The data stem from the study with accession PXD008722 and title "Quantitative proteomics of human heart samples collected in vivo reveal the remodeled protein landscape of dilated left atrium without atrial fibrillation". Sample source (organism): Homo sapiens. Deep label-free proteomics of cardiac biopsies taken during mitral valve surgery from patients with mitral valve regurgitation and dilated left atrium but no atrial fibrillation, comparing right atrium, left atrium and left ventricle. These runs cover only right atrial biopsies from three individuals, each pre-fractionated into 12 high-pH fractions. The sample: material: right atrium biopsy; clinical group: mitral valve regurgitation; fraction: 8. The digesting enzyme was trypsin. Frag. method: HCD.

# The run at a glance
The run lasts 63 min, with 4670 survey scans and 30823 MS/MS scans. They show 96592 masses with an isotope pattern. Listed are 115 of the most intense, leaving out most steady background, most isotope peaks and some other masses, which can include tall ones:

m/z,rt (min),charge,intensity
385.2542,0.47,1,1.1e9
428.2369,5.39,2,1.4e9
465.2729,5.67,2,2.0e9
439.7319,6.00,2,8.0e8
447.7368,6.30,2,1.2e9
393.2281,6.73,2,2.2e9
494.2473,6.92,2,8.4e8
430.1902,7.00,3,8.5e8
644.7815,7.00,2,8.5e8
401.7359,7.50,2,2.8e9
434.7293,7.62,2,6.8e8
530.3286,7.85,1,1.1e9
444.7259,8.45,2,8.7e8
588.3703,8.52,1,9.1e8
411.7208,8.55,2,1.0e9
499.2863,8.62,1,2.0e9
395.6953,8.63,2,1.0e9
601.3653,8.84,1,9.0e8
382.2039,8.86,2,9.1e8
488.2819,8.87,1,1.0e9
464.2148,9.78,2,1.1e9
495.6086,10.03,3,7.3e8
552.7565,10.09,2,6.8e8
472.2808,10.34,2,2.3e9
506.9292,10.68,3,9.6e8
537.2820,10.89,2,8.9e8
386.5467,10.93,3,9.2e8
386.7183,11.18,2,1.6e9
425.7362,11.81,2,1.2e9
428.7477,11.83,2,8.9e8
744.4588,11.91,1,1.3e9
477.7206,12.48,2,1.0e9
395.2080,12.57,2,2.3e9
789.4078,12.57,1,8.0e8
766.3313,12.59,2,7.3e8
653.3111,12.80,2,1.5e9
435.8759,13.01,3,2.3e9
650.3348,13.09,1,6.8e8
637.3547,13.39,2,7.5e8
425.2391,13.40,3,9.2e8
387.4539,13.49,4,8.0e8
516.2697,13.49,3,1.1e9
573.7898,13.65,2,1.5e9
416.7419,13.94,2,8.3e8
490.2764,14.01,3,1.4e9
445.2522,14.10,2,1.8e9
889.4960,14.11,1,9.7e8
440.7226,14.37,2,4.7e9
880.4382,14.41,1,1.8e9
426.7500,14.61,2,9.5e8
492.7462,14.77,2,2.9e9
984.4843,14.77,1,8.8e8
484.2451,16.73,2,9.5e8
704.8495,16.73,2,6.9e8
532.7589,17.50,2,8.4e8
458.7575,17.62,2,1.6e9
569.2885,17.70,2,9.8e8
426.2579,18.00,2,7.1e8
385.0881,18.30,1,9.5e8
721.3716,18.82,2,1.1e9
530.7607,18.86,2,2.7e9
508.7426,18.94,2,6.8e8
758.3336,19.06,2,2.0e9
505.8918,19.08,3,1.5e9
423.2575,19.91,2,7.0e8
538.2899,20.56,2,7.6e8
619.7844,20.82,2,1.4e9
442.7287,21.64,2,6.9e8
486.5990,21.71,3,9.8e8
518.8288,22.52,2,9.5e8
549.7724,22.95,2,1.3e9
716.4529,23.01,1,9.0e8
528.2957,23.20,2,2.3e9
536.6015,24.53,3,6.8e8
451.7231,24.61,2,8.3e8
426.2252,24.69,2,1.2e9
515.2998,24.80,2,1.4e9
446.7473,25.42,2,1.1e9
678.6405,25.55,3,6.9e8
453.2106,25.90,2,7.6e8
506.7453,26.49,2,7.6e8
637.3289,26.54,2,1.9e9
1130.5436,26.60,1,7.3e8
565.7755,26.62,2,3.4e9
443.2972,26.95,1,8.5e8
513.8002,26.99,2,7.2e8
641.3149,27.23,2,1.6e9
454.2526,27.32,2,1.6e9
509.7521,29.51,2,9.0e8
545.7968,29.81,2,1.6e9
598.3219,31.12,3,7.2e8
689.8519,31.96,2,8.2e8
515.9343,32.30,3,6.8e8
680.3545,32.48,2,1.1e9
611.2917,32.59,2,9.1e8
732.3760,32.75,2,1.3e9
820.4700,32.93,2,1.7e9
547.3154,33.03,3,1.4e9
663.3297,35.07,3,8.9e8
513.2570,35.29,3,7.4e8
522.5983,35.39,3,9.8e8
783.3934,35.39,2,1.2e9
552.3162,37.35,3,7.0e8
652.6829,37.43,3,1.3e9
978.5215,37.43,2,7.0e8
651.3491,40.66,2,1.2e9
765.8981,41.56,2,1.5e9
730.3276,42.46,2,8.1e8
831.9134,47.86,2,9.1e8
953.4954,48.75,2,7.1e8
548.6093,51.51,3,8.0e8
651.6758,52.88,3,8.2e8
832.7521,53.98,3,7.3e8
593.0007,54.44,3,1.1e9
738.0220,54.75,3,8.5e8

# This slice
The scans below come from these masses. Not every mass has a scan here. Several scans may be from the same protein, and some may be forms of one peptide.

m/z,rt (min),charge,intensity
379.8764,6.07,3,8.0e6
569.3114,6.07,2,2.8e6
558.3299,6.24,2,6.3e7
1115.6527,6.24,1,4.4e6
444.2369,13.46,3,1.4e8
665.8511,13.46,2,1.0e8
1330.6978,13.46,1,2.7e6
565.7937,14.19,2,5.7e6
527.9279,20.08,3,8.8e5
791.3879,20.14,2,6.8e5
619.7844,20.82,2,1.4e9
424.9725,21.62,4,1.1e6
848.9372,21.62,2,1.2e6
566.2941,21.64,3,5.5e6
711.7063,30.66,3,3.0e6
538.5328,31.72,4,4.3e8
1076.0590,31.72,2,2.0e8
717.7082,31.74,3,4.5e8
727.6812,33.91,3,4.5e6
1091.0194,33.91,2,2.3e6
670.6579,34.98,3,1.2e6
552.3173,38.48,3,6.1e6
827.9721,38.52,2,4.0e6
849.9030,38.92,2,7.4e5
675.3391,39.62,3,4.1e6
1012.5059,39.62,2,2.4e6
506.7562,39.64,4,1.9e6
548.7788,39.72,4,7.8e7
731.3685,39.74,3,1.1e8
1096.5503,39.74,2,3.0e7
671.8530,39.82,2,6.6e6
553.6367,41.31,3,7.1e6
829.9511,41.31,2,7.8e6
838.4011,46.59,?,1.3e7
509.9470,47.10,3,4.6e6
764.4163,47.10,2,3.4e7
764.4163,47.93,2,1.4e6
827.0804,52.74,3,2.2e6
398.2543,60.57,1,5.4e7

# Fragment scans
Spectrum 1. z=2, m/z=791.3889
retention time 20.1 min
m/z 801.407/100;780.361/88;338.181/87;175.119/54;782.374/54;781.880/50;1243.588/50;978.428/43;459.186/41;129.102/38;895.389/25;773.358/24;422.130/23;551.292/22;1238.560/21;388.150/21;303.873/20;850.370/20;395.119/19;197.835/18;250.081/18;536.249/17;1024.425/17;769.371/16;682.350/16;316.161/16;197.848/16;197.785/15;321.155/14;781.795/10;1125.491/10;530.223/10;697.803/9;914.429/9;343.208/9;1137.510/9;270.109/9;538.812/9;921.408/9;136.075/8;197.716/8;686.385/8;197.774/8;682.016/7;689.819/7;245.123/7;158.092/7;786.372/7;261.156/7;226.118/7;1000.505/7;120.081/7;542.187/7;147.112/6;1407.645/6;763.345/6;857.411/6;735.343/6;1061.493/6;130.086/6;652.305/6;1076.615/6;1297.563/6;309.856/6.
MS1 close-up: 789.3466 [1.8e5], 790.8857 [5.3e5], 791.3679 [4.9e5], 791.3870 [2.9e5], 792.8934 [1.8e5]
Candidate: VSRTLEDQANEYR picked at isotope +1 (firm)
Interpreted peaks: 175.119 -> y1 +R, 338.181 -> y2 +Y, 652.305 -> y5 +ANE, 780.361 -> y6 +Q, 895.389 -> y7 +D, 1024.425 -> y8 +E, 1137.510 -> y9 +L, 1238.560 -> y10 +T, 343.208 -> b3 +VSR, 686.385 -> b6 +TLE, 801.407 -> b7 +D, 1000.505 -> b9 +QA, 1243.588 -> b11 +NE, 158.092 -> y1-NH3, 321.155 -> y2-NH3, 781.880 -> precursor-H2O++, 782.374 -> precursor-NH3++, 136.075 -> imm Y

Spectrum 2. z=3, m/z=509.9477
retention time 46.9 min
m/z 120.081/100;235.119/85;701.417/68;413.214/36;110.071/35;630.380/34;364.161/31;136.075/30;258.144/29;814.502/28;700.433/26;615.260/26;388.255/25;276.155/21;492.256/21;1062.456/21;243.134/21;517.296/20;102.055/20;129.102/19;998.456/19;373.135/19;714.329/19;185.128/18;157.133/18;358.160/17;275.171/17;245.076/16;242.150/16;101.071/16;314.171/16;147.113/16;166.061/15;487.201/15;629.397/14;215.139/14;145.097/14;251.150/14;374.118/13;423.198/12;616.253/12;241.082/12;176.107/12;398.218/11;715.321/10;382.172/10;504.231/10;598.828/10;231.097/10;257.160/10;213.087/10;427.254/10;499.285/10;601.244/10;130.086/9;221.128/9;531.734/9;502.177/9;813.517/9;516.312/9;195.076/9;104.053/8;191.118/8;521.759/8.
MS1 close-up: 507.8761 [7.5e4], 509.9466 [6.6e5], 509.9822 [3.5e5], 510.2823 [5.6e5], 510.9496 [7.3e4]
Candidate: IEDEQVLALQ[+0.9840]LQK (good)
Interpreted peaks: 147.113 -> y1 +K, 275.171 -> y2 +Q, 388.255 -> y3 +L, 517.296 -> y4 +Q[+0.9840], 630.380 -> y5 +L, 701.417 -> y6 +A, 814.502 -> y7 +L, 243.134 -> b2 +IE, 358.160 -> b3 +D, 487.201 -> b4 +E, 615.260 -> b5 +Q, 714.329 -> b6 +V, 129.102 -> y1-H2O, 130.086 -> y1-NH3, 257.160 -> y2-H2O, 258.144 -> y2-NH3, 499.285 -> y4-H2O, 215.139 -> a2, 314.171 -> internal ALQ[+0.9840], 373.135 -> internal DEQ, 374.118 -> internal EDE, 427.254 -> internal LALQ[+0.9840], 502.177 -> internal EDEQ, 101.071 -> imm Q, 102.055 -> imm E

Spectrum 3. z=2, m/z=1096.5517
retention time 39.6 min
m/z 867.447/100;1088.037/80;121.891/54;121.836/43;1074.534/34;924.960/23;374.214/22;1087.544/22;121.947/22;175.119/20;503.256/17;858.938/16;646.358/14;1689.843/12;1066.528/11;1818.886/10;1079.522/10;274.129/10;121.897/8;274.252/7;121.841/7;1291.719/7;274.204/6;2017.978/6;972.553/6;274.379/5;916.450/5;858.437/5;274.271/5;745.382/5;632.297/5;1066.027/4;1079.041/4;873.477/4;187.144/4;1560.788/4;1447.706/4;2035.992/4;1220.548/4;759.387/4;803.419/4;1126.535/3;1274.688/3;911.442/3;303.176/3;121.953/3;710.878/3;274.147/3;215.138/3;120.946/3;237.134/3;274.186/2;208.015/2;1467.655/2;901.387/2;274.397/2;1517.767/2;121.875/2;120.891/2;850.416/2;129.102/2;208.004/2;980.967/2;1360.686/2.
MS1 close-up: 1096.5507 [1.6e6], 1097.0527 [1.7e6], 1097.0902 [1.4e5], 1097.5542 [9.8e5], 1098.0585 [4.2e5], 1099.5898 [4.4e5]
Candidate: TLEDQANEYRVKLEEAQR (firm)
Interpreted peaks: 175.119 -> y1 +R, 303.176 -> y2 +Q, 374.214 -> y3 +A, 503.256 -> y4 +E, 632.297 -> y5 +E, 745.382 -> y6 +L, 873.477 -> y7 +K, 972.553 -> y8 +V, 1291.719 -> y10 +YR, 646.358 -> y10++, 710.878 -> y11++ +E, 803.419 -> y13++ +AN, 867.447 -> y14++ +Q, 924.960 -> y15++ +D, 215.138 -> b2 +TL, 901.387 -> b8, 1220.548 -> b10 +YR, 1447.706 -> b12 +VK, 1560.788 -> b13 +L, 1689.843 -> b14 +E, 1818.886 -> b15 +E, 2017.978 -> b17 +AQ, 1274.688 -> y10-NH3, 1517.767 -> y12-NH3, 759.387 -> y12-NH3++, 858.437 -> y14-H2O++, 858.938 -> y14-NH3++, 916.450 -> y15-NH3++, 980.967 -> y16-NH3++, 187.144 -> a2, 1087.544 -> precursor-H2O++, 1088.037 -> precursor-NH3++

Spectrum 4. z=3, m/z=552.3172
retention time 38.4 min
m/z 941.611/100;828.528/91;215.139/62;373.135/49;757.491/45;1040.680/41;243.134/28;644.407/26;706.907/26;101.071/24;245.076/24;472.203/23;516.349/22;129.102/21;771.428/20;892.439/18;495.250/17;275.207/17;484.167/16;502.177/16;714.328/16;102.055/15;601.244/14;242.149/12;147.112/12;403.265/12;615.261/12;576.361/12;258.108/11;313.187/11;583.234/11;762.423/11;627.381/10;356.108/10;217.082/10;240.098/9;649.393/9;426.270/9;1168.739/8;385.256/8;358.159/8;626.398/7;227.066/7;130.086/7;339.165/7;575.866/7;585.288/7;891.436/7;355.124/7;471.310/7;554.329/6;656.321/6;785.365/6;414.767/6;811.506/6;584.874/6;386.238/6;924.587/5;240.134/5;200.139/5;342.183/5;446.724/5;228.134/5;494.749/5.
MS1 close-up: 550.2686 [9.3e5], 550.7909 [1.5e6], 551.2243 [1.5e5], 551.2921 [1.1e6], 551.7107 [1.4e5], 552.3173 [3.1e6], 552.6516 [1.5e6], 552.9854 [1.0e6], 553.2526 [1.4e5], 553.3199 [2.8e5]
Against scan 2, the neutral mass is about 127.11 Da heavier. Recurring here: that scan's b2, b3, b5, b6 and y1. Shifted by that mass: that scan's y4 to 644.407 (y5 here), y5 to 757.491 (y6 here), y6 to 828.528 (y7 here), y7 to 941.611 (y8 here).
Candidate: IEDEQVLALQLQKK (firm)
Interpreted peaks: 147.112 -> y1 +K, 275.207 -> y2 +K, 403.265 -> y3 +Q, 516.349 -> y4 +L, 644.407 -> y5 +Q, 757.491 -> y6 +L, 828.528 -> y7 +A, 414.767 -> y7++, 941.611 -> y8 +L, 471.310 -> y8++, 1040.680 -> y9 +V, 1168.739 -> y10 +Q, 584.874 -> y10++, 649.393 -> y11++ +E, 706.907 -> y12++ +D, 771.428 -> y13++ +E, 243.134 -> b2 +IE, 358.159 -> b3 +D, 615.261 -> b5 +EQ, 714.328 -> b6 +V, 129.102 -> y1-H2O, 130.086 -> y1-NH3, 385.256 -> y3-H2O, 386.238 -> y3-NH3, 627.381 -> y5-NH3, 811.506 -> y7-NH3, 924.587 -> y8-NH3, 576.361 -> y10-NH3++, 762.423 -> y13-H2O++, 215.139 -> a2, 200.139 -> internal QV-CO, 217.082 -> internal ED-CO, 227.066 -> internal ED-H2O, 228.134 -> internal QV, 240.098 -> internal EQ-H2O, 242.149 -> internal LQ, 245.076 -> internal ED, 258.108 -> internal EQ, 313.187 -> internal ALQ, 355.124 -> internal DEQ-H2O, 373.135 -> internal DEQ, 426.270 -> internal LALQ, 472.203 -> internal DEQV, 502.177 -> internal EDEQ, 101.071 -> imm Q, 102.055 -> imm E

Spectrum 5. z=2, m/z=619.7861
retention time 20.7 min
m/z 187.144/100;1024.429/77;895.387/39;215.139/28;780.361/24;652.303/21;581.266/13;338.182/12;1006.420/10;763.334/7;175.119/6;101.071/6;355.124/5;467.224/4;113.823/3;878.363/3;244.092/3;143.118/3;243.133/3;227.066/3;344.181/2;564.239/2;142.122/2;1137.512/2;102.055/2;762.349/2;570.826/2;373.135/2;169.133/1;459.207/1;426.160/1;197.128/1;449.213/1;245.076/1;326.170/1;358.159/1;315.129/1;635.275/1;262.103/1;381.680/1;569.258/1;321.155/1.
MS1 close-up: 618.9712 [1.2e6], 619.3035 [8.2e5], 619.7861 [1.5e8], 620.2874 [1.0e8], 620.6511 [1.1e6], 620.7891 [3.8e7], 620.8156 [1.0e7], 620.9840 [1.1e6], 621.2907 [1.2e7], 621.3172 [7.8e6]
Against scan 3, the neutral mass is about 953.53 Da lighter. The peaks in common include that scan's b2 and y1. Moved by the same mass: scan 3's y10 to 338.182 (y2 here).
Candidate: TLEDQANEYR (firm)
Interpreted peaks: 175.119 -> y1 +R, 338.182 -> y2 +Y, 467.224 -> y3 +E, 581.266 -> y4 +N, 652.303 -> y5 +A, 780.361 -> y6 +Q, 895.387 -> y7 +D, 1024.429 -> y8 +E, 1137.512 -> y9 +L, 569.258 -> y9++, 215.139 -> b2 +TL, 344.181 -> b3 +E, 459.207 -> b4 +D, 321.155 -> y2-NH3, 449.213 -> y3-H2O, 564.239 -> y4-NH3, 635.275 -> y5-NH3, 762.349 -> y6-H2O, 763.334 -> y6-NH3, 381.680 -> y6-H2O++, 878.363 -> y7-NH3, 1006.420 -> y8-H2O, 197.128 -> b2-H2O, 326.170 -> b3-H2O, 187.144 -> a2, 227.066 -> internal ED-H2O, 243.133 -> internal LE, 244.092 -> internal DQ, 245.076 -> internal ED, 315.129 -> internal DQA, 355.124 -> internal EDQ-H2O, 358.159 -> internal LED, 373.135 -> internal EDQ, 101.071 -> imm Q, 102.055 -> imm E

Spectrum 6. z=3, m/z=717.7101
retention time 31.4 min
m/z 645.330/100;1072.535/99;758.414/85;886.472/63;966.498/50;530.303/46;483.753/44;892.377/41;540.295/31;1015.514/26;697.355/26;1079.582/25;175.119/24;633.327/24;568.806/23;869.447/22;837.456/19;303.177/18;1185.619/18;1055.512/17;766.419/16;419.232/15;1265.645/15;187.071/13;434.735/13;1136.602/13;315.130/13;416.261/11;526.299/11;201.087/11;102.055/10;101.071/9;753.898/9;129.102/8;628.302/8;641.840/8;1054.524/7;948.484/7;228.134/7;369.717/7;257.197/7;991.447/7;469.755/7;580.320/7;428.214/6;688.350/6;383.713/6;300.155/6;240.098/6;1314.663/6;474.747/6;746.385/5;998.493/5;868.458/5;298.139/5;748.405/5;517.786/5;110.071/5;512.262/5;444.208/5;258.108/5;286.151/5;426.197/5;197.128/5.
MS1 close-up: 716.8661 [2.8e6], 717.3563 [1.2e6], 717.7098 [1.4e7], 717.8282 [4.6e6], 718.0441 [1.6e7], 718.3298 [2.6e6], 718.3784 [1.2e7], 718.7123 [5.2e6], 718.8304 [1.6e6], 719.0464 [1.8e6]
Candidate: KKHADSVAELGEQIDNLQR (firm)
Interpreted peaks: 175.119 -> y1 +R, 303.177 -> y2 +Q, 416.261 -> y3 +L, 530.303 -> y4 +N, 645.330 -> y5 +D, 758.414 -> y6 +I, 886.472 -> y7 +Q, 1015.514 -> y8 +E, 1072.535 -> y9 +G, 1185.619 -> y10 +L, 1314.663 -> y11 +E, 257.197 -> b2 +KK, 129.102 -> b2++, 580.320 -> b5 +HAD, 766.419 -> b7 +SV, 383.713 -> b7++, 837.456 -> b8 +A, 419.232 -> b8++, 966.498 -> b9 +E, 483.753 -> b9++, 1079.582 -> b10 +L, 540.295 -> b10++, 1136.602 -> b11 +G, 568.806 -> b11++, 1265.645 -> b12 +E, 633.327 -> b12++, 697.355 -> b13++ +Q, 753.898 -> b14++ +I, 286.151 -> y2-NH3, 628.302 -> y5-NH3, 868.458 -> y7-H2O, 869.447 -> y7-NH3, 434.735 -> y7-H2O++, 998.493 -> y8-NH3, 1054.524 -> y9-H2O, 1055.512 -> y9-NH3, 748.405 -> b7-H2O, 948.484 -> b9-H2O, 474.747 -> b9-H2O++, 688.350 -> b13-H2O++, 187.071 -> internal AD, 201.087 -> internal AE, 228.134 -> internal NL, 240.098 -> internal EQ-H2O, 258.108 -> internal EQ, 300.155 -> internal VAE, 315.130 -> internal GEQ, 428.214 -> internal LGEQ, 101.071 -> imm Q, 102.055 -> imm E, 110.071 -> imm H

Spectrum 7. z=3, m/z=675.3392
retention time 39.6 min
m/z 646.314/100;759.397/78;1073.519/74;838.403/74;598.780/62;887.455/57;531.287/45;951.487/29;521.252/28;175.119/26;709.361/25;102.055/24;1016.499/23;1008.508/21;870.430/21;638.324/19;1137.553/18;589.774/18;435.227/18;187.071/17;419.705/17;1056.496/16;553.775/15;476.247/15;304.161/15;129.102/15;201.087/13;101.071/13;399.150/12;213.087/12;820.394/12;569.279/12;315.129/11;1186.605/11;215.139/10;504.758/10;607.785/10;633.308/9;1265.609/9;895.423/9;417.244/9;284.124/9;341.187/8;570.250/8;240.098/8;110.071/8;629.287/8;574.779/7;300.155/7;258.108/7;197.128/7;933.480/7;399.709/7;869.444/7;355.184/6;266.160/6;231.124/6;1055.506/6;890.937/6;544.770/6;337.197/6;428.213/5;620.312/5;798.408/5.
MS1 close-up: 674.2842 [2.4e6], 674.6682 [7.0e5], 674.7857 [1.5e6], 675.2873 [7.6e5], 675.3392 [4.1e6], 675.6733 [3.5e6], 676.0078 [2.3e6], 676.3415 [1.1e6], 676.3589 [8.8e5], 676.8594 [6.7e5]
Candidate: KHADSVAELGEQIDNLQ[+0.9840]R (firm)
Interpreted peaks: 175.119 -> y1 +R, 304.161 -> y2 +Q[+0.9840], 417.244 -> y3 +L, 531.287 -> y4 +N, 646.314 -> y5 +D, 759.397 -> y6 +I, 887.455 -> y7 +Q, 1016.499 -> y8 +E, 1073.519 -> y9 +G, 1186.605 -> y10 +L, 266.160 -> b2 +KH, 337.197 -> b3 +A, 638.324 -> b6 +DSV, 709.361 -> b7 +A, 355.184 -> b7++, 838.403 -> b8 +E, 419.705 -> b8++, 951.487 -> b9 +L, 476.247 -> b9++, 1008.508 -> b10 +G, 504.758 -> b10++, 1137.553 -> b11 +E, 569.279 -> b11++, 1265.609 -> b12 +Q, 633.308 -> b12++, 629.287 -> y5-NH3, 869.444 -> y7-H2O, 870.430 -> y7-NH3, 435.227 -> y7-H2O++, 1055.506 -> y9-H2O, 1056.496 -> y9-NH3, 620.312 -> b6-H2O, 820.394 -> b8-H2O, 933.480 -> b9-H2O, 187.071 -> internal AD, 201.087 -> internal AE, 240.098 -> internal EQ-H2O, 258.108 -> internal EQ, 300.155 -> internal VAE, 315.129 -> internal GEQ, 428.213 -> internal LGEQ, 101.071 -> imm Q, 102.055 -> imm E, 110.071 -> imm H

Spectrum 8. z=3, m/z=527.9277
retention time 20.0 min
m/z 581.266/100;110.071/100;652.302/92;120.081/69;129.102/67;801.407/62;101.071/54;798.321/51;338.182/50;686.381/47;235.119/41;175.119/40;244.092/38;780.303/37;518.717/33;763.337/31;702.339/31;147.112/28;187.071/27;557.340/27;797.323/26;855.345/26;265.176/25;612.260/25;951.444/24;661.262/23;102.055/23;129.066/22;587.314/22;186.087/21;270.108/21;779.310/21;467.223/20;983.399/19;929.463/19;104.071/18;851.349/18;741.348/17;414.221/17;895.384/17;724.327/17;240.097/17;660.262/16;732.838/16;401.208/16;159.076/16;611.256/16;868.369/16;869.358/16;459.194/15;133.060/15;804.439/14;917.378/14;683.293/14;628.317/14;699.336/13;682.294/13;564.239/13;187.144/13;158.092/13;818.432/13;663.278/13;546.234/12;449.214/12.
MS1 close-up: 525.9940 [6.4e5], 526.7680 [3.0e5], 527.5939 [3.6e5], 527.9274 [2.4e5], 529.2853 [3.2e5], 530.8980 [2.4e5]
Candidate: VSRTLEDQANEYR picked at isotope +1 (firm)
Interpreted peaks: 175.119 -> y1 +R, 338.182 -> y2 +Y, 467.223 -> y3 +E, 581.266 -> y4 +N, 652.302 -> y5 +A, 895.384 -> y7 +DQ, 741.348 -> y12++, 557.340 -> b5, 686.381 -> b6 +E, 801.407 -> b7 +D, 401.208 -> b7++, 929.463 -> b8 +Q, 158.092 -> y1-NH3, 449.214 -> y3-H2O, 564.239 -> y4-NH3, 763.337 -> y6-NH3, 732.838 -> y12-NH3++, 101.071 -> imm Q, 102.055 -> imm E

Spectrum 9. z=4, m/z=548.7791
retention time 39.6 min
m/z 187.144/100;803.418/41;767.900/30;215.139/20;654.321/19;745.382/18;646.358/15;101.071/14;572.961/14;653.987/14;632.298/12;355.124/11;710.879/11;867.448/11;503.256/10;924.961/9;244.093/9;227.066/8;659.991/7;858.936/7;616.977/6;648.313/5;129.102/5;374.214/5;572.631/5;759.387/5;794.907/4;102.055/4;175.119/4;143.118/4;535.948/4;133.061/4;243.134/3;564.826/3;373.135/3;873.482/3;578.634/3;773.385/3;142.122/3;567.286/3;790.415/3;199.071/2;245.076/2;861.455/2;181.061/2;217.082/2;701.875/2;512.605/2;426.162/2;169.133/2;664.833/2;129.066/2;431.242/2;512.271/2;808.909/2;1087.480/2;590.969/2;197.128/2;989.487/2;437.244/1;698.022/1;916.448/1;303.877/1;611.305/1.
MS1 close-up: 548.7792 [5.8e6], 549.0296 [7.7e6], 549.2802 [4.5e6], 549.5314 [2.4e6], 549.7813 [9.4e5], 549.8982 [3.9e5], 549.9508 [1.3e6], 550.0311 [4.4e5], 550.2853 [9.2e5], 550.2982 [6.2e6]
Same neutral mass as scan 3, at another charge and at about the same time. Shared peaks include scan 3's y5, y6, y7, y10++, y11++, y13++, y14++ and y15++.
Candidate: TLEDQANEYRVKLEEAQR (firm)
Interpreted peaks: 175.119 -> y1 +R, 374.214 -> y3 +AQ, 503.256 -> y4 +E, 632.298 -> y5 +E, 745.382 -> y6 +L, 873.482 -> y7 +K, 437.244 -> y7++, 564.826 -> y9++ +RV, 646.358 -> y10++ +Y, 431.242 -> y10+++, 710.879 -> y11++ +E, 767.900 -> y12++ +N, 512.271 -> y12+++, 803.418 -> y13++ +A, 535.948 -> y13+++, 867.448 -> y14++ +Q, 578.634 -> y14+++, 924.961 -> y15++ +D, 616.977 -> y15+++, 989.487 -> y16++ +E, 659.991 -> y16+++, 215.139 -> b2 +TL, 701.875 -> y11-H2O++, 759.387 -> y12-NH3++, 794.907 -> y13-NH3++, 858.936 -> y14-NH3++, 916.448 -> y15-NH3++, 197.128 -> b2-H2O, 187.144 -> a2, 217.082 -> internal ED-CO, 227.066 -> internal ED-H2O, 243.134 -> internal LE, 244.093 -> internal DQ, 245.076 -> internal ED, 355.124 -> internal EDQ-H2O, 373.135 -> internal EDQ, 101.071 -> imm Q, 102.055 -> imm E, 512.605 -> y12+++ isotope

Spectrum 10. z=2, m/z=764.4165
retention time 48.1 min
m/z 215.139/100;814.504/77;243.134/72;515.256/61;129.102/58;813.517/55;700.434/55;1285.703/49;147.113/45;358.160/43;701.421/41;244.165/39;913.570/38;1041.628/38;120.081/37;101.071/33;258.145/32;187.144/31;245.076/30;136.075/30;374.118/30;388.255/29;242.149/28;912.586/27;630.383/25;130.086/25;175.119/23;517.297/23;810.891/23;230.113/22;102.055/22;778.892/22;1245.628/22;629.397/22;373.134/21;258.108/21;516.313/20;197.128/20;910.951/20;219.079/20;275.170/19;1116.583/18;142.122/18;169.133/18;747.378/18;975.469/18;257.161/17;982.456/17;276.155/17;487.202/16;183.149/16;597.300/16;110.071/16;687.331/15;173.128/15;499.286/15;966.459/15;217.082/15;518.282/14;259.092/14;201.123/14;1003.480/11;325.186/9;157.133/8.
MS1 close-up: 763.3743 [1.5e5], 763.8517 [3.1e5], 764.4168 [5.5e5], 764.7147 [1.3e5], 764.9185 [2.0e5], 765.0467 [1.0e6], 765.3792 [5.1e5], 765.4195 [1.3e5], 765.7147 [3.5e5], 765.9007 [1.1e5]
Same neutral mass as scan 2, at another charge. A modification may sit on another residue here, which would move the fragments between the two sites. The peaks in common include scan 2's b2, b3, b4, y1, y2 and y3.
Candidate: IEDEQ[+0.9840]VLALQLQK (tentative); IEDEQVLALQ[+0.9840]LQK (speculative)
The fragments leave the site open.
Interpreted peaks (best match): 147.113 -> y1 +K, 275.170 -> y2 +Q, 388.255 -> y3 +L, 516.313 -> y4 +Q, 629.397 -> y5 +L, 700.434 -> y6 +A, 813.517 -> y7 +L, 912.586 -> y8 +V, 1041.628 -> y9 +Q[+0.9840], 1285.703 -> y11 +DE, 243.134 -> b2 +IE, 358.160 -> b3 +D, 487.202 -> b4 +E, 129.102 -> y1-H2O, 130.086 -> y1-NH3, 257.161 -> y2-H2O, 258.145 -> y2-NH3, 499.286 -> y4-NH3, 215.139 -> a2, 374.118 -> internal EDE, 101.071 -> imm Q, 102.055 -> imm E

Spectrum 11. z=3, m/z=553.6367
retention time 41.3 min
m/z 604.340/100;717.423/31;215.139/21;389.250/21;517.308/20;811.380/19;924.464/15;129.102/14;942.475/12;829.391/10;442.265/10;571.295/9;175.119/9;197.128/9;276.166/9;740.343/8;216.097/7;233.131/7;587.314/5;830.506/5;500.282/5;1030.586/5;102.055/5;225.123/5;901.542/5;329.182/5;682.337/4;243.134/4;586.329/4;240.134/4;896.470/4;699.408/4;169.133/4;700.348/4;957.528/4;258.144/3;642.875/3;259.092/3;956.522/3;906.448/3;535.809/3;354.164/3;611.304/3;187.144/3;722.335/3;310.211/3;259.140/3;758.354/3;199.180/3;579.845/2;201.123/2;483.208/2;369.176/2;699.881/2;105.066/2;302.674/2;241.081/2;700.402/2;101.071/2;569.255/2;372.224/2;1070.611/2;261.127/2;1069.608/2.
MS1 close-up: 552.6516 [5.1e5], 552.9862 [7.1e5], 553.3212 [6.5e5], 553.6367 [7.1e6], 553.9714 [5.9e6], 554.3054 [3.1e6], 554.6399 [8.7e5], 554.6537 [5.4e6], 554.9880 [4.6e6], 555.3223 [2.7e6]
Candidate: Q[+0.9840]LEEKEALISQLTR (firm)
Interpreted peaks: 175.119 -> y1 +R, 276.166 -> y2 +T, 389.250 -> y3 +L, 517.308 -> y4 +Q, 604.340 -> y5 +S, 302.674 -> y5++, 717.423 -> y6 +I, 830.506 -> y7 +L, 901.542 -> y8 +A, 1030.586 -> y9 +E, 579.845 -> y10++ +K, 243.134 -> b2 +Q[+0.9840]L, 758.354 -> b6, 829.391 -> b7 +A, 942.475 -> b8 +L, 259.140 -> y2-NH3, 372.224 -> y3-NH3, 500.282 -> y4-NH3, 586.329 -> y5-H2O, 587.314 -> y5-NH3, 699.408 -> y6-H2O, 700.402 -> y6-NH3, 699.881 -> y12-H2O++, 225.123 -> b2-H2O, 354.164 -> b3-H2O, 483.208 -> b4-H2O, 611.304 -> b5-H2O, 740.343 -> b6-H2O, 811.380 -> b7-H2O, 924.464 -> b8-H2O, 102.055 -> a1, 215.139 -> a2, 201.123 -> internal IS, 216.097 -> internal SQ, 240.134 -> internal EK-H2O, 241.081 -> internal EE-H2O, 258.144 -> internal EK, 259.092 -> internal EE, 329.182 -> internal KEA, 442.265 -> internal KEAL, 101.071 -> imm Q

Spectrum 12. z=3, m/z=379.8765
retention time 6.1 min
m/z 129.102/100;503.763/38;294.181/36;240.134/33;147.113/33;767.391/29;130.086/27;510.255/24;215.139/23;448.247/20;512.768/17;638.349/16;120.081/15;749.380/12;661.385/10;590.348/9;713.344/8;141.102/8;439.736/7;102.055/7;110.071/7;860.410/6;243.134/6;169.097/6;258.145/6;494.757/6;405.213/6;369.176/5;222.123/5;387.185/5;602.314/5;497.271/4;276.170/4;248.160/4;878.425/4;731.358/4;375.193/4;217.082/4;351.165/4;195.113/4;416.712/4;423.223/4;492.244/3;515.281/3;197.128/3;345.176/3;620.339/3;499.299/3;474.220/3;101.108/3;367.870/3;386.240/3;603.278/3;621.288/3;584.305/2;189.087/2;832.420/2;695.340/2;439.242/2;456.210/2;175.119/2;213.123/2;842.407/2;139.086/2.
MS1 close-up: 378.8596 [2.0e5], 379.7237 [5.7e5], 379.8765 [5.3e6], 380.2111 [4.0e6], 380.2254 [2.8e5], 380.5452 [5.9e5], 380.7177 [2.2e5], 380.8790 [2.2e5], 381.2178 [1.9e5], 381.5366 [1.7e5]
Candidate: LEKEKSEFK (firm)
Interpreted peaks: 147.113 -> y1 +K, 294.181 -> y2 +F, 423.223 -> y3 +E, 510.255 -> y4 +S, 638.349 -> y5 +K, 767.391 -> y6 +E, 448.247 -> y7++ +K, 512.768 -> y8++ +E, 243.134 -> b2 +LE, 129.102 -> y1-H2O, 130.086 -> y1-NH3, 276.170 -> y2-H2O, 405.213 -> y3-H2O, 492.244 -> y4-H2O, 620.339 -> y5-H2O, 749.380 -> y6-H2O, 375.193 -> y6-H2O++, 439.242 -> y7-H2O++, 439.736 -> y7-NH3++, 503.763 -> y8-H2O++, 215.139 -> a2, 189.087 -> internal SE-CO, 217.082 -> internal SE, 240.134 -> internal EK-H2O, 258.145 -> internal EK, 345.176 -> internal EKS, 369.176 -> internal EKE-H2O, 386.240 -> internal KEK, 387.185 -> internal EKE, 474.220 -> internal EKSE, 515.281 -> internal EKEK, 101.108 -> imm K, 102.055 -> imm E, 120.081 -> imm F

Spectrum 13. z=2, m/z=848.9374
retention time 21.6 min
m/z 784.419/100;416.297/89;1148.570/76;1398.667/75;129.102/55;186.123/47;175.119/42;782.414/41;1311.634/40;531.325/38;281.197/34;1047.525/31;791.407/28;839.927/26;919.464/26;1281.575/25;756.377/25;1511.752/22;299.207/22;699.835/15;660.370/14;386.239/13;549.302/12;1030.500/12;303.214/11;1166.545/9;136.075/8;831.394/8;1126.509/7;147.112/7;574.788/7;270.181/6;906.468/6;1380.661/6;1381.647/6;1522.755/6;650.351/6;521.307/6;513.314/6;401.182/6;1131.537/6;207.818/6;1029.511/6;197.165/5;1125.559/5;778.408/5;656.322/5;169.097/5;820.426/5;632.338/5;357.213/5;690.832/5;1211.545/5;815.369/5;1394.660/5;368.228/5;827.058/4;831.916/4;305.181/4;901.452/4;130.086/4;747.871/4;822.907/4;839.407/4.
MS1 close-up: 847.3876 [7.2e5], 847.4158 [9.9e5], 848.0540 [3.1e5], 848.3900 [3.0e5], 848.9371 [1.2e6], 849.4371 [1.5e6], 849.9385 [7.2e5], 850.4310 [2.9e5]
Candidate: GKLSYTQQMEDLKR (firm)
Interpreted peaks: 175.119 -> y1 +R, 303.214 -> y2 +K, 416.297 -> y3 +L, 531.325 -> y4 +D, 660.370 -> y5 +E, 791.407 -> y6 +M, 919.464 -> y7 +Q, 1047.525 -> y8 +Q, 1148.570 -> y9 +T, 574.788 -> y9++, 1311.634 -> y10 +Y, 656.322 -> y10++, 1398.667 -> y11 +S, 699.835 -> y11++, 1511.752 -> y12 +L, 756.377 -> y12++, 820.426 -> y13++ +K, 186.123 -> b2 +GK, 299.207 -> b3 +L, 386.239 -> b4 +S, 549.302 -> b5 +Y, 650.351 -> b6 +T, 778.408 -> b7 +Q, 906.468 -> b8 +Q, 1166.545 -> b10 +ME, 1281.575 -> b11 +D, 1394.660 -> b12 +L, 1522.755 -> b13 +K, 513.314 -> y4-H2O, 901.452 -> y7-H2O, 1029.511 -> y8-H2O, 1030.500 -> y8-NH3, 1131.537 -> y9-NH3, 1380.661 -> y11-H2O, 1381.647 -> y11-NH3, 690.832 -> y11-H2O++, 747.871 -> y12-NH3++, 169.097 -> b2-NH3, 281.197 -> b3-H2O, 368.228 -> b4-H2O, 632.338 -> b6-H2O, 521.307 -> a5, 839.927 -> precursor-H2O++, 357.213 -> internal DLK, 136.075 -> imm Y

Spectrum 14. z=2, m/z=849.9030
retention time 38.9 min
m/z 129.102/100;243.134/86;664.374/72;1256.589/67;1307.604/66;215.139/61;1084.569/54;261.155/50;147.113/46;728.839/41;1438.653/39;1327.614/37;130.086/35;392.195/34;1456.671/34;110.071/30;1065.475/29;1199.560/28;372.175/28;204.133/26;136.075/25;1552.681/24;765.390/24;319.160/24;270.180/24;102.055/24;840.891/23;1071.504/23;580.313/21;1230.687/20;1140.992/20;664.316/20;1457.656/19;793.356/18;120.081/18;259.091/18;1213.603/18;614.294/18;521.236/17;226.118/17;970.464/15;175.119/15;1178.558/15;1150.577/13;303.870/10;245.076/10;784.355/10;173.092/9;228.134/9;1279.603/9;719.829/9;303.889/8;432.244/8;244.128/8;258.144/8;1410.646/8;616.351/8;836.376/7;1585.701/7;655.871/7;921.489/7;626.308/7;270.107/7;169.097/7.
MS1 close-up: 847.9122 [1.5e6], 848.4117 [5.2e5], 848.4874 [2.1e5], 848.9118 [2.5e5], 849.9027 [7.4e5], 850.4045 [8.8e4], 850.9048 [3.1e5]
Candidate: unknown

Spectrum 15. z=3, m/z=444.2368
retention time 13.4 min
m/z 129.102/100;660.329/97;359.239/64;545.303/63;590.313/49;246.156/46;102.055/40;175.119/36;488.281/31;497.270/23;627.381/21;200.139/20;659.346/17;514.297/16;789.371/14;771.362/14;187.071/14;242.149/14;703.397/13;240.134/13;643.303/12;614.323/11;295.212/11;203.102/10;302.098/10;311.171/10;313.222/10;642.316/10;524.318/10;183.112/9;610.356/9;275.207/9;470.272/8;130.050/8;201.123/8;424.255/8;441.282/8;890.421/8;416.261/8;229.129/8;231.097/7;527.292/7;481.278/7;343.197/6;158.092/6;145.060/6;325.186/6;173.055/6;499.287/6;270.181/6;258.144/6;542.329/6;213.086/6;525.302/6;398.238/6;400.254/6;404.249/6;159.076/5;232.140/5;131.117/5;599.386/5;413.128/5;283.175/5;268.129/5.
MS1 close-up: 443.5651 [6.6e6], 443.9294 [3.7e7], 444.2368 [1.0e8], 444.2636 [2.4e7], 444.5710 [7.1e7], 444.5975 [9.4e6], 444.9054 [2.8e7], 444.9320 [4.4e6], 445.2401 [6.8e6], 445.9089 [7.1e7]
Candidate: AKLQTEN[+0.9840]GELAR (firm)
Interpreted peaks: 175.119 -> y1 +R, 246.156 -> y2 +A, 359.239 -> y3 +L, 488.281 -> y4 +E, 545.303 -> y5 +G, 660.329 -> y6 +N[+0.9840], 789.371 -> y7 +E, 890.421 -> y8 +T, 200.139 -> b2 +AK, 313.222 -> b3 +L, 441.282 -> b4 +Q, 542.329 -> b5 +T, 158.092 -> y1-NH3, 229.129 -> y2-NH3, 470.272 -> y4-H2O, 527.292 -> y5-H2O, 642.316 -> y6-H2O, 643.303 -> y6-NH3, 771.362 -> y7-H2O, 183.112 -> b2-NH3, 295.212 -> b3-H2O, 424.255 -> b4-NH3, 524.318 -> b5-H2O, 525.302 -> b5-NH3, 145.060 -> internal N[+0.9840]G-CO, 159.076 -> internal GE-CO, 173.055 -> internal N[+0.9840]G, 187.071 -> internal GE, 203.102 -> internal TE-CO, 213.086 -> internal TE-H2O, 231.097 -> internal TE, 242.149 -> internal LQ, 302.098 -> internal EN[+0.9840]G, 325.186 -> internal LQT-H2O, 343.197 -> internal LQT, 102.055 -> imm E

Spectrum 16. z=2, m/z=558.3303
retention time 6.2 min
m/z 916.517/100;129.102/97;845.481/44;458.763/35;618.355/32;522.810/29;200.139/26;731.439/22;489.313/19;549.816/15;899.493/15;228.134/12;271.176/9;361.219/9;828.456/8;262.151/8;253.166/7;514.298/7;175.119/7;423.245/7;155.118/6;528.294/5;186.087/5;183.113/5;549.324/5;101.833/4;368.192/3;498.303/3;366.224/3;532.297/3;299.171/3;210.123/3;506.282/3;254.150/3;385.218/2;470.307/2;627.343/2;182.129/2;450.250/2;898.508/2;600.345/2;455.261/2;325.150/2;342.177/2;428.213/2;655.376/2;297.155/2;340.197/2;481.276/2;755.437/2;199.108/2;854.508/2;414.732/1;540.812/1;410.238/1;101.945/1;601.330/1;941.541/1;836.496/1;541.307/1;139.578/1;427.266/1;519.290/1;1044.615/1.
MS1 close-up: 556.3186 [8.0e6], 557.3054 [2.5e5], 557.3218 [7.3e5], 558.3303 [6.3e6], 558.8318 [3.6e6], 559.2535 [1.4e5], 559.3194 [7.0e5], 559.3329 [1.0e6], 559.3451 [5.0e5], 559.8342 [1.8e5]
Candidate: AKANLEKVSR (firm)
Interpreted peaks: 175.119 -> y1 +R, 262.151 -> y2 +S, 361.219 -> y3 +V, 489.313 -> y4 +K, 618.355 -> y5 +E, 731.439 -> y6 +L, 366.224 -> y6++, 845.481 -> y7 +N, 423.245 -> y7++, 916.517 -> y8 +A, 458.763 -> y8++, 1044.615 -> y9 +K, 522.810 -> y9++, 200.139 -> b2 +AK, 271.176 -> b3 +A, 385.218 -> b4 +N, 498.303 -> b5 +L, 627.343 -> b6 +E, 755.437 -> b7 +K, 854.508 -> b8 +V, 941.541 -> b9 +S, 600.345 -> y5-H2O, 601.330 -> y5-NH3, 828.456 -> y7-NH3, 414.732 -> y7-NH3++, 898.508 -> y8-H2O, 899.493 -> y8-NH3, 450.250 -> y8-NH3++, 514.298 -> y9-NH3++, 182.129 -> b2-H2O, 183.113 -> b2-NH3, 253.166 -> b3-H2O, 254.150 -> b3-NH3, 368.192 -> b4-NH3, 481.276 -> b5-NH3, 836.496 -> b8-H2O, 470.307 -> a5, 549.324 -> precursor-H2O++, 549.816 -> precursor-NH3++, 186.087 -> internal AN, 228.134 -> internal NL, 299.171 -> internal ANL, 427.266 -> internal KANL, 428.213 -> internal ANLE

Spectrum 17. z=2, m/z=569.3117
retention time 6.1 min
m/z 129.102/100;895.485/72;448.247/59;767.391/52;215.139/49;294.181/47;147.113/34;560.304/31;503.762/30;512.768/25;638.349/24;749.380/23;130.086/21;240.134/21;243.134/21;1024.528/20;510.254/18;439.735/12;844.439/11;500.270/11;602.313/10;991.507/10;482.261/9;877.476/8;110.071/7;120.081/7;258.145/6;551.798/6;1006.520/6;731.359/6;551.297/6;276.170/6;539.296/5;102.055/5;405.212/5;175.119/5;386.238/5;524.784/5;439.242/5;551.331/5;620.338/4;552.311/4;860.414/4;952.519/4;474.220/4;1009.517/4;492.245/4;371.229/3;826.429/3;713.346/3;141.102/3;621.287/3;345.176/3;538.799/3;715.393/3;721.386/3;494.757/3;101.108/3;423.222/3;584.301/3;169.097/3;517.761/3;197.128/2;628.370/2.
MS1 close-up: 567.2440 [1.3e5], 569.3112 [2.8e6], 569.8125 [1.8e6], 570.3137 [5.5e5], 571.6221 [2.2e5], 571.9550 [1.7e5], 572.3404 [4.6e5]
Same neutral mass as scan 12, in a different charge state and at about the same time. Shared peaks include that scan's y1, y2, y3, y4, y5, y6, y7++ and y8++.
Candidate: LEKEKSEFK (firm)
Interpreted peaks: 147.113 -> y1 +K, 294.181 -> y2 +F, 423.222 -> y3 +E, 510.254 -> y4 +S, 638.349 -> y5 +K, 767.391 -> y6 +E, 895.485 -> y7 +K, 448.247 -> y7++, 1024.528 -> y8 +E, 512.768 -> y8++, 243.134 -> b2 +LE, 371.229 -> b3 +K, 500.270 -> b4 +E, 628.370 -> b5 +K, 715.393 -> b6 +S, 844.439 -> b7 +E, 991.507 -> b8 +F, 129.102 -> y1-H2O, 130.086 -> y1-NH3, 276.170 -> y2-H2O, 405.212 -> y3-H2O, 492.245 -> y4-H2O, 620.338 -> y5-H2O, 749.380 -> y6-H2O, 877.476 -> y7-H2O, 439.242 -> y7-H2O++, 439.735 -> y7-NH3++, 1006.520 -> y8-H2O, 503.762 -> y8-H2O++, 482.261 -> b4-H2O, 826.429 -> b7-H2O, 215.139 -> a2, 560.304 -> precursor-H2O++, 240.134 -> internal EK-H2O, 258.145 -> internal EK, 345.176 -> internal EKS, 386.238 -> internal KEK, 474.220 -> internal EKSE, 101.108 -> imm K, 102.055 -> imm E, 120.081 -> imm F

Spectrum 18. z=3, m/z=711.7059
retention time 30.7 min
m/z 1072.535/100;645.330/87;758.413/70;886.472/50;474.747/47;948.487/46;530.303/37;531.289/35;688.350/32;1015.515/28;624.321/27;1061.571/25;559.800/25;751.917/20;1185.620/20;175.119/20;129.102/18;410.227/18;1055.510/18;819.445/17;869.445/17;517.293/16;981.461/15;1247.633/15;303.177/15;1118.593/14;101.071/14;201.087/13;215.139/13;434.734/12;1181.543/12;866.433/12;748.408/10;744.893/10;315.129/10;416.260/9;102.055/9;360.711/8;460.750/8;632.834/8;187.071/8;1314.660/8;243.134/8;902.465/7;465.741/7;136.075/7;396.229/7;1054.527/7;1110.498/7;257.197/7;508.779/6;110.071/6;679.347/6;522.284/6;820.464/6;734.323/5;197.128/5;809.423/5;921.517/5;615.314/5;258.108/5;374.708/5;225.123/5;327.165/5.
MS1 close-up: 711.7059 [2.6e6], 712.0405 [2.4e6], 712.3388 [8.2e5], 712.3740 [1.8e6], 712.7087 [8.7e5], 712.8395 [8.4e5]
Candidate: KKHAD[-18.0106]SVAELGEQIDNLQR (tentative); KKHADS[-18.0106]VAELGEQIDNLQR (tentative)
The fragments leave the site open.
Interpreted peaks (best match): 175.119 -> y1 +R, 303.177 -> y2 +Q, 416.260 -> y3 +L, 530.303 -> y4 +N, 645.330 -> y5 +D, 758.413 -> y6 +I, 886.472 -> y7 +Q, 1015.515 -> y8 +E, 1072.535 -> y9 +G, 1185.620 -> y10 +L, 1314.660 -> y11 +E, 257.197 -> b2 +KK, 129.102 -> b2++, 748.408 -> b7, 374.708 -> b7++, 819.445 -> b8 +A, 410.227 -> b8++, 948.487 -> b9 +E, 474.747 -> b9++, 1061.571 -> b10 +L, 531.289 -> b10++, 1118.593 -> b11 +G, 559.800 -> b11++, 1247.633 -> b12 +E, 624.321 -> b12++, 688.350 -> b13++ +Q, 744.893 -> b14++ +I, 869.445 -> y7-NH3, 434.734 -> y7-H2O++, 1054.527 -> y9-H2O, 1055.510 -> y9-NH3, 465.741 -> b9-H2O++, 522.284 -> b10-H2O++, 615.314 -> b12-H2O++, 679.347 -> b13-H2O++, 187.071 -> internal GE, 201.087 -> internal AE, 215.139 -> internal EL-CO, 225.123 -> internal EL-H2O, 243.134 -> internal EL, 258.108 -> internal EQ, 315.129 -> internal GEQ, 101.071 -> imm Q, 102.055 -> imm E, 110.071 -> imm H

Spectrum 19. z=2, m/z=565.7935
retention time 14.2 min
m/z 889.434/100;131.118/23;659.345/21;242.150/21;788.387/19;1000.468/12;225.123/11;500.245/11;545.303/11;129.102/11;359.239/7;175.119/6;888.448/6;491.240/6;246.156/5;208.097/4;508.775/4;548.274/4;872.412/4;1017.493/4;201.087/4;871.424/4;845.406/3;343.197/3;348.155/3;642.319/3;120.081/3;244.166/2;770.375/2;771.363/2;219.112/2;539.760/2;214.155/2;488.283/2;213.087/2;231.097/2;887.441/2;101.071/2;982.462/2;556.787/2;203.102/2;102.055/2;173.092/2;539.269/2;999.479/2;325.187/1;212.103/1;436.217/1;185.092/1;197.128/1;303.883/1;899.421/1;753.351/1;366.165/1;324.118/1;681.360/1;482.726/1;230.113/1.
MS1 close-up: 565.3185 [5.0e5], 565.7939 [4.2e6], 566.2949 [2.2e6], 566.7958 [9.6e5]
Against scan 15, this peptide measures about 200.12 Da lighter. Recurring here: that scan's y1, y2, y3, y4 and y5.
Candidate: LQTENGELAR (firm)
Interpreted peaks: 175.119 -> y1 +R, 246.156 -> y2 +A, 359.239 -> y3 +L, 488.283 -> y4 +E, 545.303 -> y5 +G, 659.345 -> y6 +N, 788.387 -> y7 +E, 889.434 -> y8 +T, 1017.493 -> y9 +Q, 242.150 -> b2 +LQ, 343.197 -> b3 +T, 642.319 -> y6-NH3, 770.375 -> y7-H2O, 771.363 -> y7-NH3, 871.424 -> y8-H2O, 872.412 -> y8-NH3, 436.217 -> y8-H2O++, 999.479 -> y9-H2O, 1000.468 -> y9-NH3, 500.245 -> y9-H2O++, 225.123 -> b2-NH3, 325.187 -> b3-H2O, 214.155 -> a2, 556.787 -> precursor-H2O++, 203.102 -> internal TE-CO, 212.103 -> internal QT-H2O, 213.087 -> internal TE-H2O, 230.113 -> internal QT, 231.097 -> internal TE, 101.071 -> imm Q, 102.055 -> imm E

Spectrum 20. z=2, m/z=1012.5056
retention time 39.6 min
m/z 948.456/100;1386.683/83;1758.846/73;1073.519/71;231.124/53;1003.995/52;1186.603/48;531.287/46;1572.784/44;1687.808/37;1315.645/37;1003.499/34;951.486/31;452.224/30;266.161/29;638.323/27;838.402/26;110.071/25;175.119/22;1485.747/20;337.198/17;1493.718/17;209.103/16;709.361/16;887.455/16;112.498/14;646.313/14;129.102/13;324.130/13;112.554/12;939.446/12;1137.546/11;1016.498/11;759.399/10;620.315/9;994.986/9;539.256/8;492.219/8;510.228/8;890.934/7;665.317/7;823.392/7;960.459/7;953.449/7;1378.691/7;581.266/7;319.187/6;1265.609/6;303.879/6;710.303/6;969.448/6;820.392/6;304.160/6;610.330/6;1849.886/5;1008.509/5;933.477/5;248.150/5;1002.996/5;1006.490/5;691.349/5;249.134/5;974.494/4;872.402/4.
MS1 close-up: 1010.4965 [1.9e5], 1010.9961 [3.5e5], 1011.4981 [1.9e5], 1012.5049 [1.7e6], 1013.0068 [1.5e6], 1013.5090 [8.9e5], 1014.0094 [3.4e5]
Same neutral mass as scan 7, at another charge and at about the same time. Recurring here: that scan's y2, y4, y5, y6, y7, y8, y9 and y10.
Candidate: KHADSVAELGEQIDNLQ[+0.9840]R (firm)
Interpreted peaks: 175.119 -> y1 +R, 304.160 -> y2 +Q[+0.9840], 531.287 -> y4 +NL, 646.313 -> y5 +D, 759.399 -> y6 +I, 887.455 -> y7 +Q, 1016.498 -> y8 +E, 1073.519 -> y9 +G, 1186.603 -> y10 +L, 1315.645 -> y11 +E, 1386.683 -> y12 +A, 1485.747 -> y13 +V, 1572.784 -> y14 +S, 1687.808 -> y15 +D, 1758.846 -> y16 +A, 948.456 -> y17++ +H, 266.161 -> b2 +KH, 337.198 -> b3 +A, 452.224 -> b4 +D, 539.256 -> b5 +S, 638.323 -> b6 +V, 709.361 -> b7 +A, 838.402 -> b8 +E, 951.486 -> b9 +L, 1008.509 -> b10 +G, 1137.546 -> b11 +E, 1265.609 -> b12 +Q, 1378.691 -> b13 +I, 1493.718 -> b14 +D, 1849.886 -> b17 +NLQ[+0.9840], 939.446 -> y17-H2O++, 248.150 -> b2-H2O, 249.134 -> b2-NH3, 319.187 -> b3-H2O, 620.315 -> b6-H2O, 691.349 -> b7-H2O, 820.392 -> b8-H2O, 933.477 -> b9-H2O, 610.330 -> a6, 1003.499 -> precursor-H2O++, 1003.995 -> precursor-NH3++, 209.103 -> internal HA, 324.130 -> internal HAD, 110.071 -> imm H

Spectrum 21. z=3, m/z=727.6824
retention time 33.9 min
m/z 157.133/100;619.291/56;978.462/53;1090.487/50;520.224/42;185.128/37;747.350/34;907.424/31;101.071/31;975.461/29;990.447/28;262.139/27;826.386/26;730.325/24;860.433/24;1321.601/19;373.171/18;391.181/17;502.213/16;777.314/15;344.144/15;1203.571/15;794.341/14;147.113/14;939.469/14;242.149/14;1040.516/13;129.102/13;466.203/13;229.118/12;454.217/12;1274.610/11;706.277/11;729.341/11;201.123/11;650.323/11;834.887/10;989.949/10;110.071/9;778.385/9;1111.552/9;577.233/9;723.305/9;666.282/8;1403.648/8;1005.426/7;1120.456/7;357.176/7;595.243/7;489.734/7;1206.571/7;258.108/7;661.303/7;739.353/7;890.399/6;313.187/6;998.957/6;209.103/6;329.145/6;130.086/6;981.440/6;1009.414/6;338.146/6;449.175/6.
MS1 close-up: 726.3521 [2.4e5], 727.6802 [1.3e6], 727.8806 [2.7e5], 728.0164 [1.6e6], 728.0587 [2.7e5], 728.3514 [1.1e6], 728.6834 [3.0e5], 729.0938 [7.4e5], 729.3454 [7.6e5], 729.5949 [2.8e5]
Candidate: ALQEAHQQ[+0.9840]ALDDLQVEEDK (firm)
Interpreted peaks: 147.113 -> y1 +K, 262.139 -> y2 +D, 391.181 -> y3 +E, 520.224 -> y4 +E, 619.291 -> y5 +V, 747.350 -> y6 +Q, 860.433 -> y7 +L, 975.461 -> y8 +D, 1090.487 -> y9 +D, 1203.571 -> y10 +L, 1274.610 -> y11 +A, 1403.648 -> y12 +Q[+0.9840], 834.887 -> y14++ +HQ, 998.957 -> y17++ +QEA, 185.128 -> b2 +AL, 313.187 -> b3 +Q, 650.323 -> b6 +EAH, 778.385 -> b7 +Q, 907.424 -> b8 +Q[+0.9840], 454.217 -> b8++, 978.462 -> b9 +A, 489.734 -> b9++, 1206.571 -> b11 +LD, 1321.601 -> b12 +D, 661.303 -> b12++, 129.102 -> y1-H2O, 130.086 -> y1-NH3, 373.171 -> y3-H2O, 502.213 -> y4-H2O, 729.341 -> y6-H2O, 730.325 -> y6-NH3, 989.949 -> y17-H2O++, 990.447 -> y17-NH3++, 890.399 -> b8-NH3, 157.133 -> a2, 201.123 -> internal LD-CO, 209.103 -> internal AH, 229.118 -> internal LD, 242.149 -> internal LQ, 258.108 -> internal QE, 329.145 -> internal QEA, 338.146 -> internal EAH, 344.144 -> internal LDD, 357.176 -> internal DLQ, 466.203 -> internal QEAH, 101.071 -> imm Q, 110.071 -> imm H

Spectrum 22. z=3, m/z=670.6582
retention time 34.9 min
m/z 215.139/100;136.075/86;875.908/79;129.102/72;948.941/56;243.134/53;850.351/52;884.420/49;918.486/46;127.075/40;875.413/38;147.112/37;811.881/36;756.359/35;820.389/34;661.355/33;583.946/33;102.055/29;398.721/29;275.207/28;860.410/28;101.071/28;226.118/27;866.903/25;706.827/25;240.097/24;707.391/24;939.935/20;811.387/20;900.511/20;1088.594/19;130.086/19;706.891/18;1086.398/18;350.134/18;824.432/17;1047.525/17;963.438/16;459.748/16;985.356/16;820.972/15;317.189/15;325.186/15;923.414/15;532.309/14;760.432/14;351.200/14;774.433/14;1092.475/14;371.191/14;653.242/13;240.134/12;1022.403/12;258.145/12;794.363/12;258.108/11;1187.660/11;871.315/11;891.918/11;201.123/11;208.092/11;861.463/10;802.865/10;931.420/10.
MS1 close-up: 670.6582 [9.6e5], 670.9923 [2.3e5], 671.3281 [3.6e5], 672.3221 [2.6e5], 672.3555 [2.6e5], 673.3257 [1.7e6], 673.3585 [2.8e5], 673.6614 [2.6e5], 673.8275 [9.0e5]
Candidate: LEQQVDDLEGSLEQEKK with a sodium ion in place of a proton (+21.982 Da); the site is not settled (good)
Interpreted peaks: 147.112 -> y1 +K, 275.207 -> y2 +K, 532.309 -> y4 +QE, 661.355 -> y5 +E, 774.433 -> y6 +L, 861.463 -> y7 +S, 918.486 -> y8 +G, 459.748 -> y8++, 1047.525 -> y9 +E, 706.827 -> y12++ +D[+21.9819]DL, 756.359 -> y13++ +V, 820.389 -> y14++ +Q, 884.420 -> y15++ +Q, 948.941 -> y16++ +E, 243.134 -> b2 +LE, 371.191 -> b3 +Q, 850.351 -> b7, 963.438 -> b8 +L, 1092.475 -> b9 +E, 129.102 -> y1-H2O, 130.086 -> y1-NH3, 258.145 -> y4-NH3++, 811.387 -> y14-H2O++, 811.881 -> y14-NH3++, 875.413 -> y15-H2O++, 875.908 -> y15-NH3++, 939.935 -> y16-H2O++, 215.139 -> a2, 201.123 -> internal SL, 240.097 -> internal EQ-H2O, 258.108 -> internal EQ, 101.071 -> imm Q, 102.055 -> imm E

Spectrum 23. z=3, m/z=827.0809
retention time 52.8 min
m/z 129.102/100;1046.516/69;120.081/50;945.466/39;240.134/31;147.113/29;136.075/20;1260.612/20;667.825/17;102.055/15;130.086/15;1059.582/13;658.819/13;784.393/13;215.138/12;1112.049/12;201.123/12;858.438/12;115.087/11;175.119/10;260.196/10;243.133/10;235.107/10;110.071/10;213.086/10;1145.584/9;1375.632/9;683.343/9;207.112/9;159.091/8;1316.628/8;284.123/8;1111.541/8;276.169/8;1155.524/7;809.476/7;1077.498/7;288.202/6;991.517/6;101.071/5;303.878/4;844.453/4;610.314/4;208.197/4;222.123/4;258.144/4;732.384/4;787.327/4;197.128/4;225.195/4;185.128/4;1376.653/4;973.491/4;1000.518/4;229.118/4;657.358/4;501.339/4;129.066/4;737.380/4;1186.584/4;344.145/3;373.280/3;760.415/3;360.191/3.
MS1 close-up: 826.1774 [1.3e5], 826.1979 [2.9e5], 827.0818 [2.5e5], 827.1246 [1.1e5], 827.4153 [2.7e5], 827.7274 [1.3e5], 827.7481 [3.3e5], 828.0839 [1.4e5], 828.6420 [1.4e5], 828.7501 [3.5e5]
Candidate: EKSEFKLELDDVTSN[-17.0265]MEQIIK (fair)
Interpreted peaks: 147.113 -> y1 +K, 260.196 -> y2 +I, 373.280 -> y3 +I, 501.339 -> y4 +Q, 858.438 -> y7 +N[-17.0265]ME, 945.466 -> y8 +S, 1046.516 -> y9 +T, 1145.584 -> y10 +V, 1260.612 -> y11 +D, 1375.632 -> y12 +D, 1111.541 -> y19++, 258.144 -> b2 +EK, 610.314 -> b10++, 667.825 -> b11++ +D, 129.102 -> y1-H2O, 130.086 -> y1-NH3, 240.134 -> b2-H2O, 844.453 -> b7-H2O, 973.491 -> b8-H2O, 1316.628 -> b11-H2O, 658.819 -> b11-H2O++, 102.055 -> a1, 201.123 -> internal VT, 215.138 -> internal LE-CO, 229.118 -> internal LD, 243.133 -> internal LE, 276.169 -> internal FK, 344.145 -> internal LDD, 101.071 -> imm Q, 120.081 -> imm F, 1112.049 -> y19++ isotope

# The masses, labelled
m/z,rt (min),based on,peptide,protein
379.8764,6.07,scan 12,LEKEKSEFK,MYH6 (or a close relative)
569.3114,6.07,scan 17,LEKEKSEFK,MYH6 (or a close relative)
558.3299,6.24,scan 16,AKANLEKVSR,MYH6
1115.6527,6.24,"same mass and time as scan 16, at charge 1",AKANLEKVSR,MYH6
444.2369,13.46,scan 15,AKLQTEN[+0.9840]GELAR,MYH6
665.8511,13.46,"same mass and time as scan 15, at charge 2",AKLQTEN[+0.9840]GELAR,MYH6
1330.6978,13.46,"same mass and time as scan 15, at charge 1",AKLQTEN[+0.9840]GELAR,MYH6
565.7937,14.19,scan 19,LQTENGELAR,MYH6
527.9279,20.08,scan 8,VSRTLEDQANEYR picked at isotope +1,MYH6
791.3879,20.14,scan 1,VSRTLEDQANEYR picked at isotope +1,MYH6
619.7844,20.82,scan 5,TLEDQANEYR,MYH6
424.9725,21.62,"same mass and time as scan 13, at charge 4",GKLSYTQQMEDLKR,MYH6
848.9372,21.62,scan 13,GKLSYTQQMEDLKR,MYH6
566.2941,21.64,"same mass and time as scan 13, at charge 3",GKLSYTQQMEDLKR,MYH6
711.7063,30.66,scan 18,KKHAD[-18.0106]SVAELGEQIDNLQR (site uncertain),MYH6 (or a close relative)
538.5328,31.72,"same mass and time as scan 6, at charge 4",KKHADSVAELGEQIDNLQR,MYH6 (or a close relative)
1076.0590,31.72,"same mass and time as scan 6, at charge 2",KKHADSVAELGEQIDNLQR,MYH6 (or a close relative)
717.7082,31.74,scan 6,KKHADSVAELGEQIDNLQR,MYH6 (or a close relative)
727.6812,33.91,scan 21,ALQEAHQQ[+0.9840]ALDDLQVEEDK,MYH6
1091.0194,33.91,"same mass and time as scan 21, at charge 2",ALQEAHQQ[+0.9840]ALDDLQVEEDK,MYH6
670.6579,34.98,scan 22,LEQQVDDLEGSLEQEKK with a sodium ion in place of a proton (+21.982 Da); the site is not settled,MYH6 (or a close relative)
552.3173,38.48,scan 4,IEDEQVLALQLQKK,MYH6
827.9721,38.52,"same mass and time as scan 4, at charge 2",IEDEQVLALQLQKK,MYH6
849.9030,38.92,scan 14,unlabelled,-
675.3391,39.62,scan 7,KHADSVAELGEQIDNLQ[+0.9840]R,MYH6 (or a close relative)
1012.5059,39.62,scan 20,KHADSVAELGEQIDNLQ[+0.9840]R,MYH6 (or a close relative)
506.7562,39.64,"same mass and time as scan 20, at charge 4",KHADSVAELGEQIDNLQ[+0.9840]R,MYH6 (or a close relative)
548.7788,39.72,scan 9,TLEDQANEYRVKLEEAQR,MYH6
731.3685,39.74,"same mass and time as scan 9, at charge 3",TLEDQANEYRVKLEEAQR,MYH6
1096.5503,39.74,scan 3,TLEDQANEYRVKLEEAQR,MYH6
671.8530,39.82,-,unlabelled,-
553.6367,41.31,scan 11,Q[+0.9840]LEEKEALISQLTR,MYH6
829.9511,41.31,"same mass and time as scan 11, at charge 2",Q[+0.9840]LEEKEALISQLTR,MYH6
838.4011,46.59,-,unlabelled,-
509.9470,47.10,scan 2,IEDEQVLALQ[+0.9840]LQK,MYH6
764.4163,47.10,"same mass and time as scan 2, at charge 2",IEDEQVLALQ[+0.9840]LQK,MYH6
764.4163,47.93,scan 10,IEDEQ[+0.9840]VLALQLQK (site uncertain),MYH6
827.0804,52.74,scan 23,EKSEFKLELDDVTSN[-17.0265]MEQIIK (uncertain),"MYH6 (or a close relative), if the peptide is right"
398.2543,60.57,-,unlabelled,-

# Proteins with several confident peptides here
- Scans 1, 2, 3, 4, 5, 6, 7, 8, 9, 10, 11, 12, 13, 15, 16, 17, 18, 19, 20, 21 and 22: 15 peptides of Myosin-6 (MYH6, P13533). These scans cover residues 1000-1018, 1029-1045, 1096-1109, 1196-1214, 1219-1227, 1243-1270 and 1280-1319 of its 1939 residues. 4 of the peptides could also come from a close relative. Scan 23 may belong here too.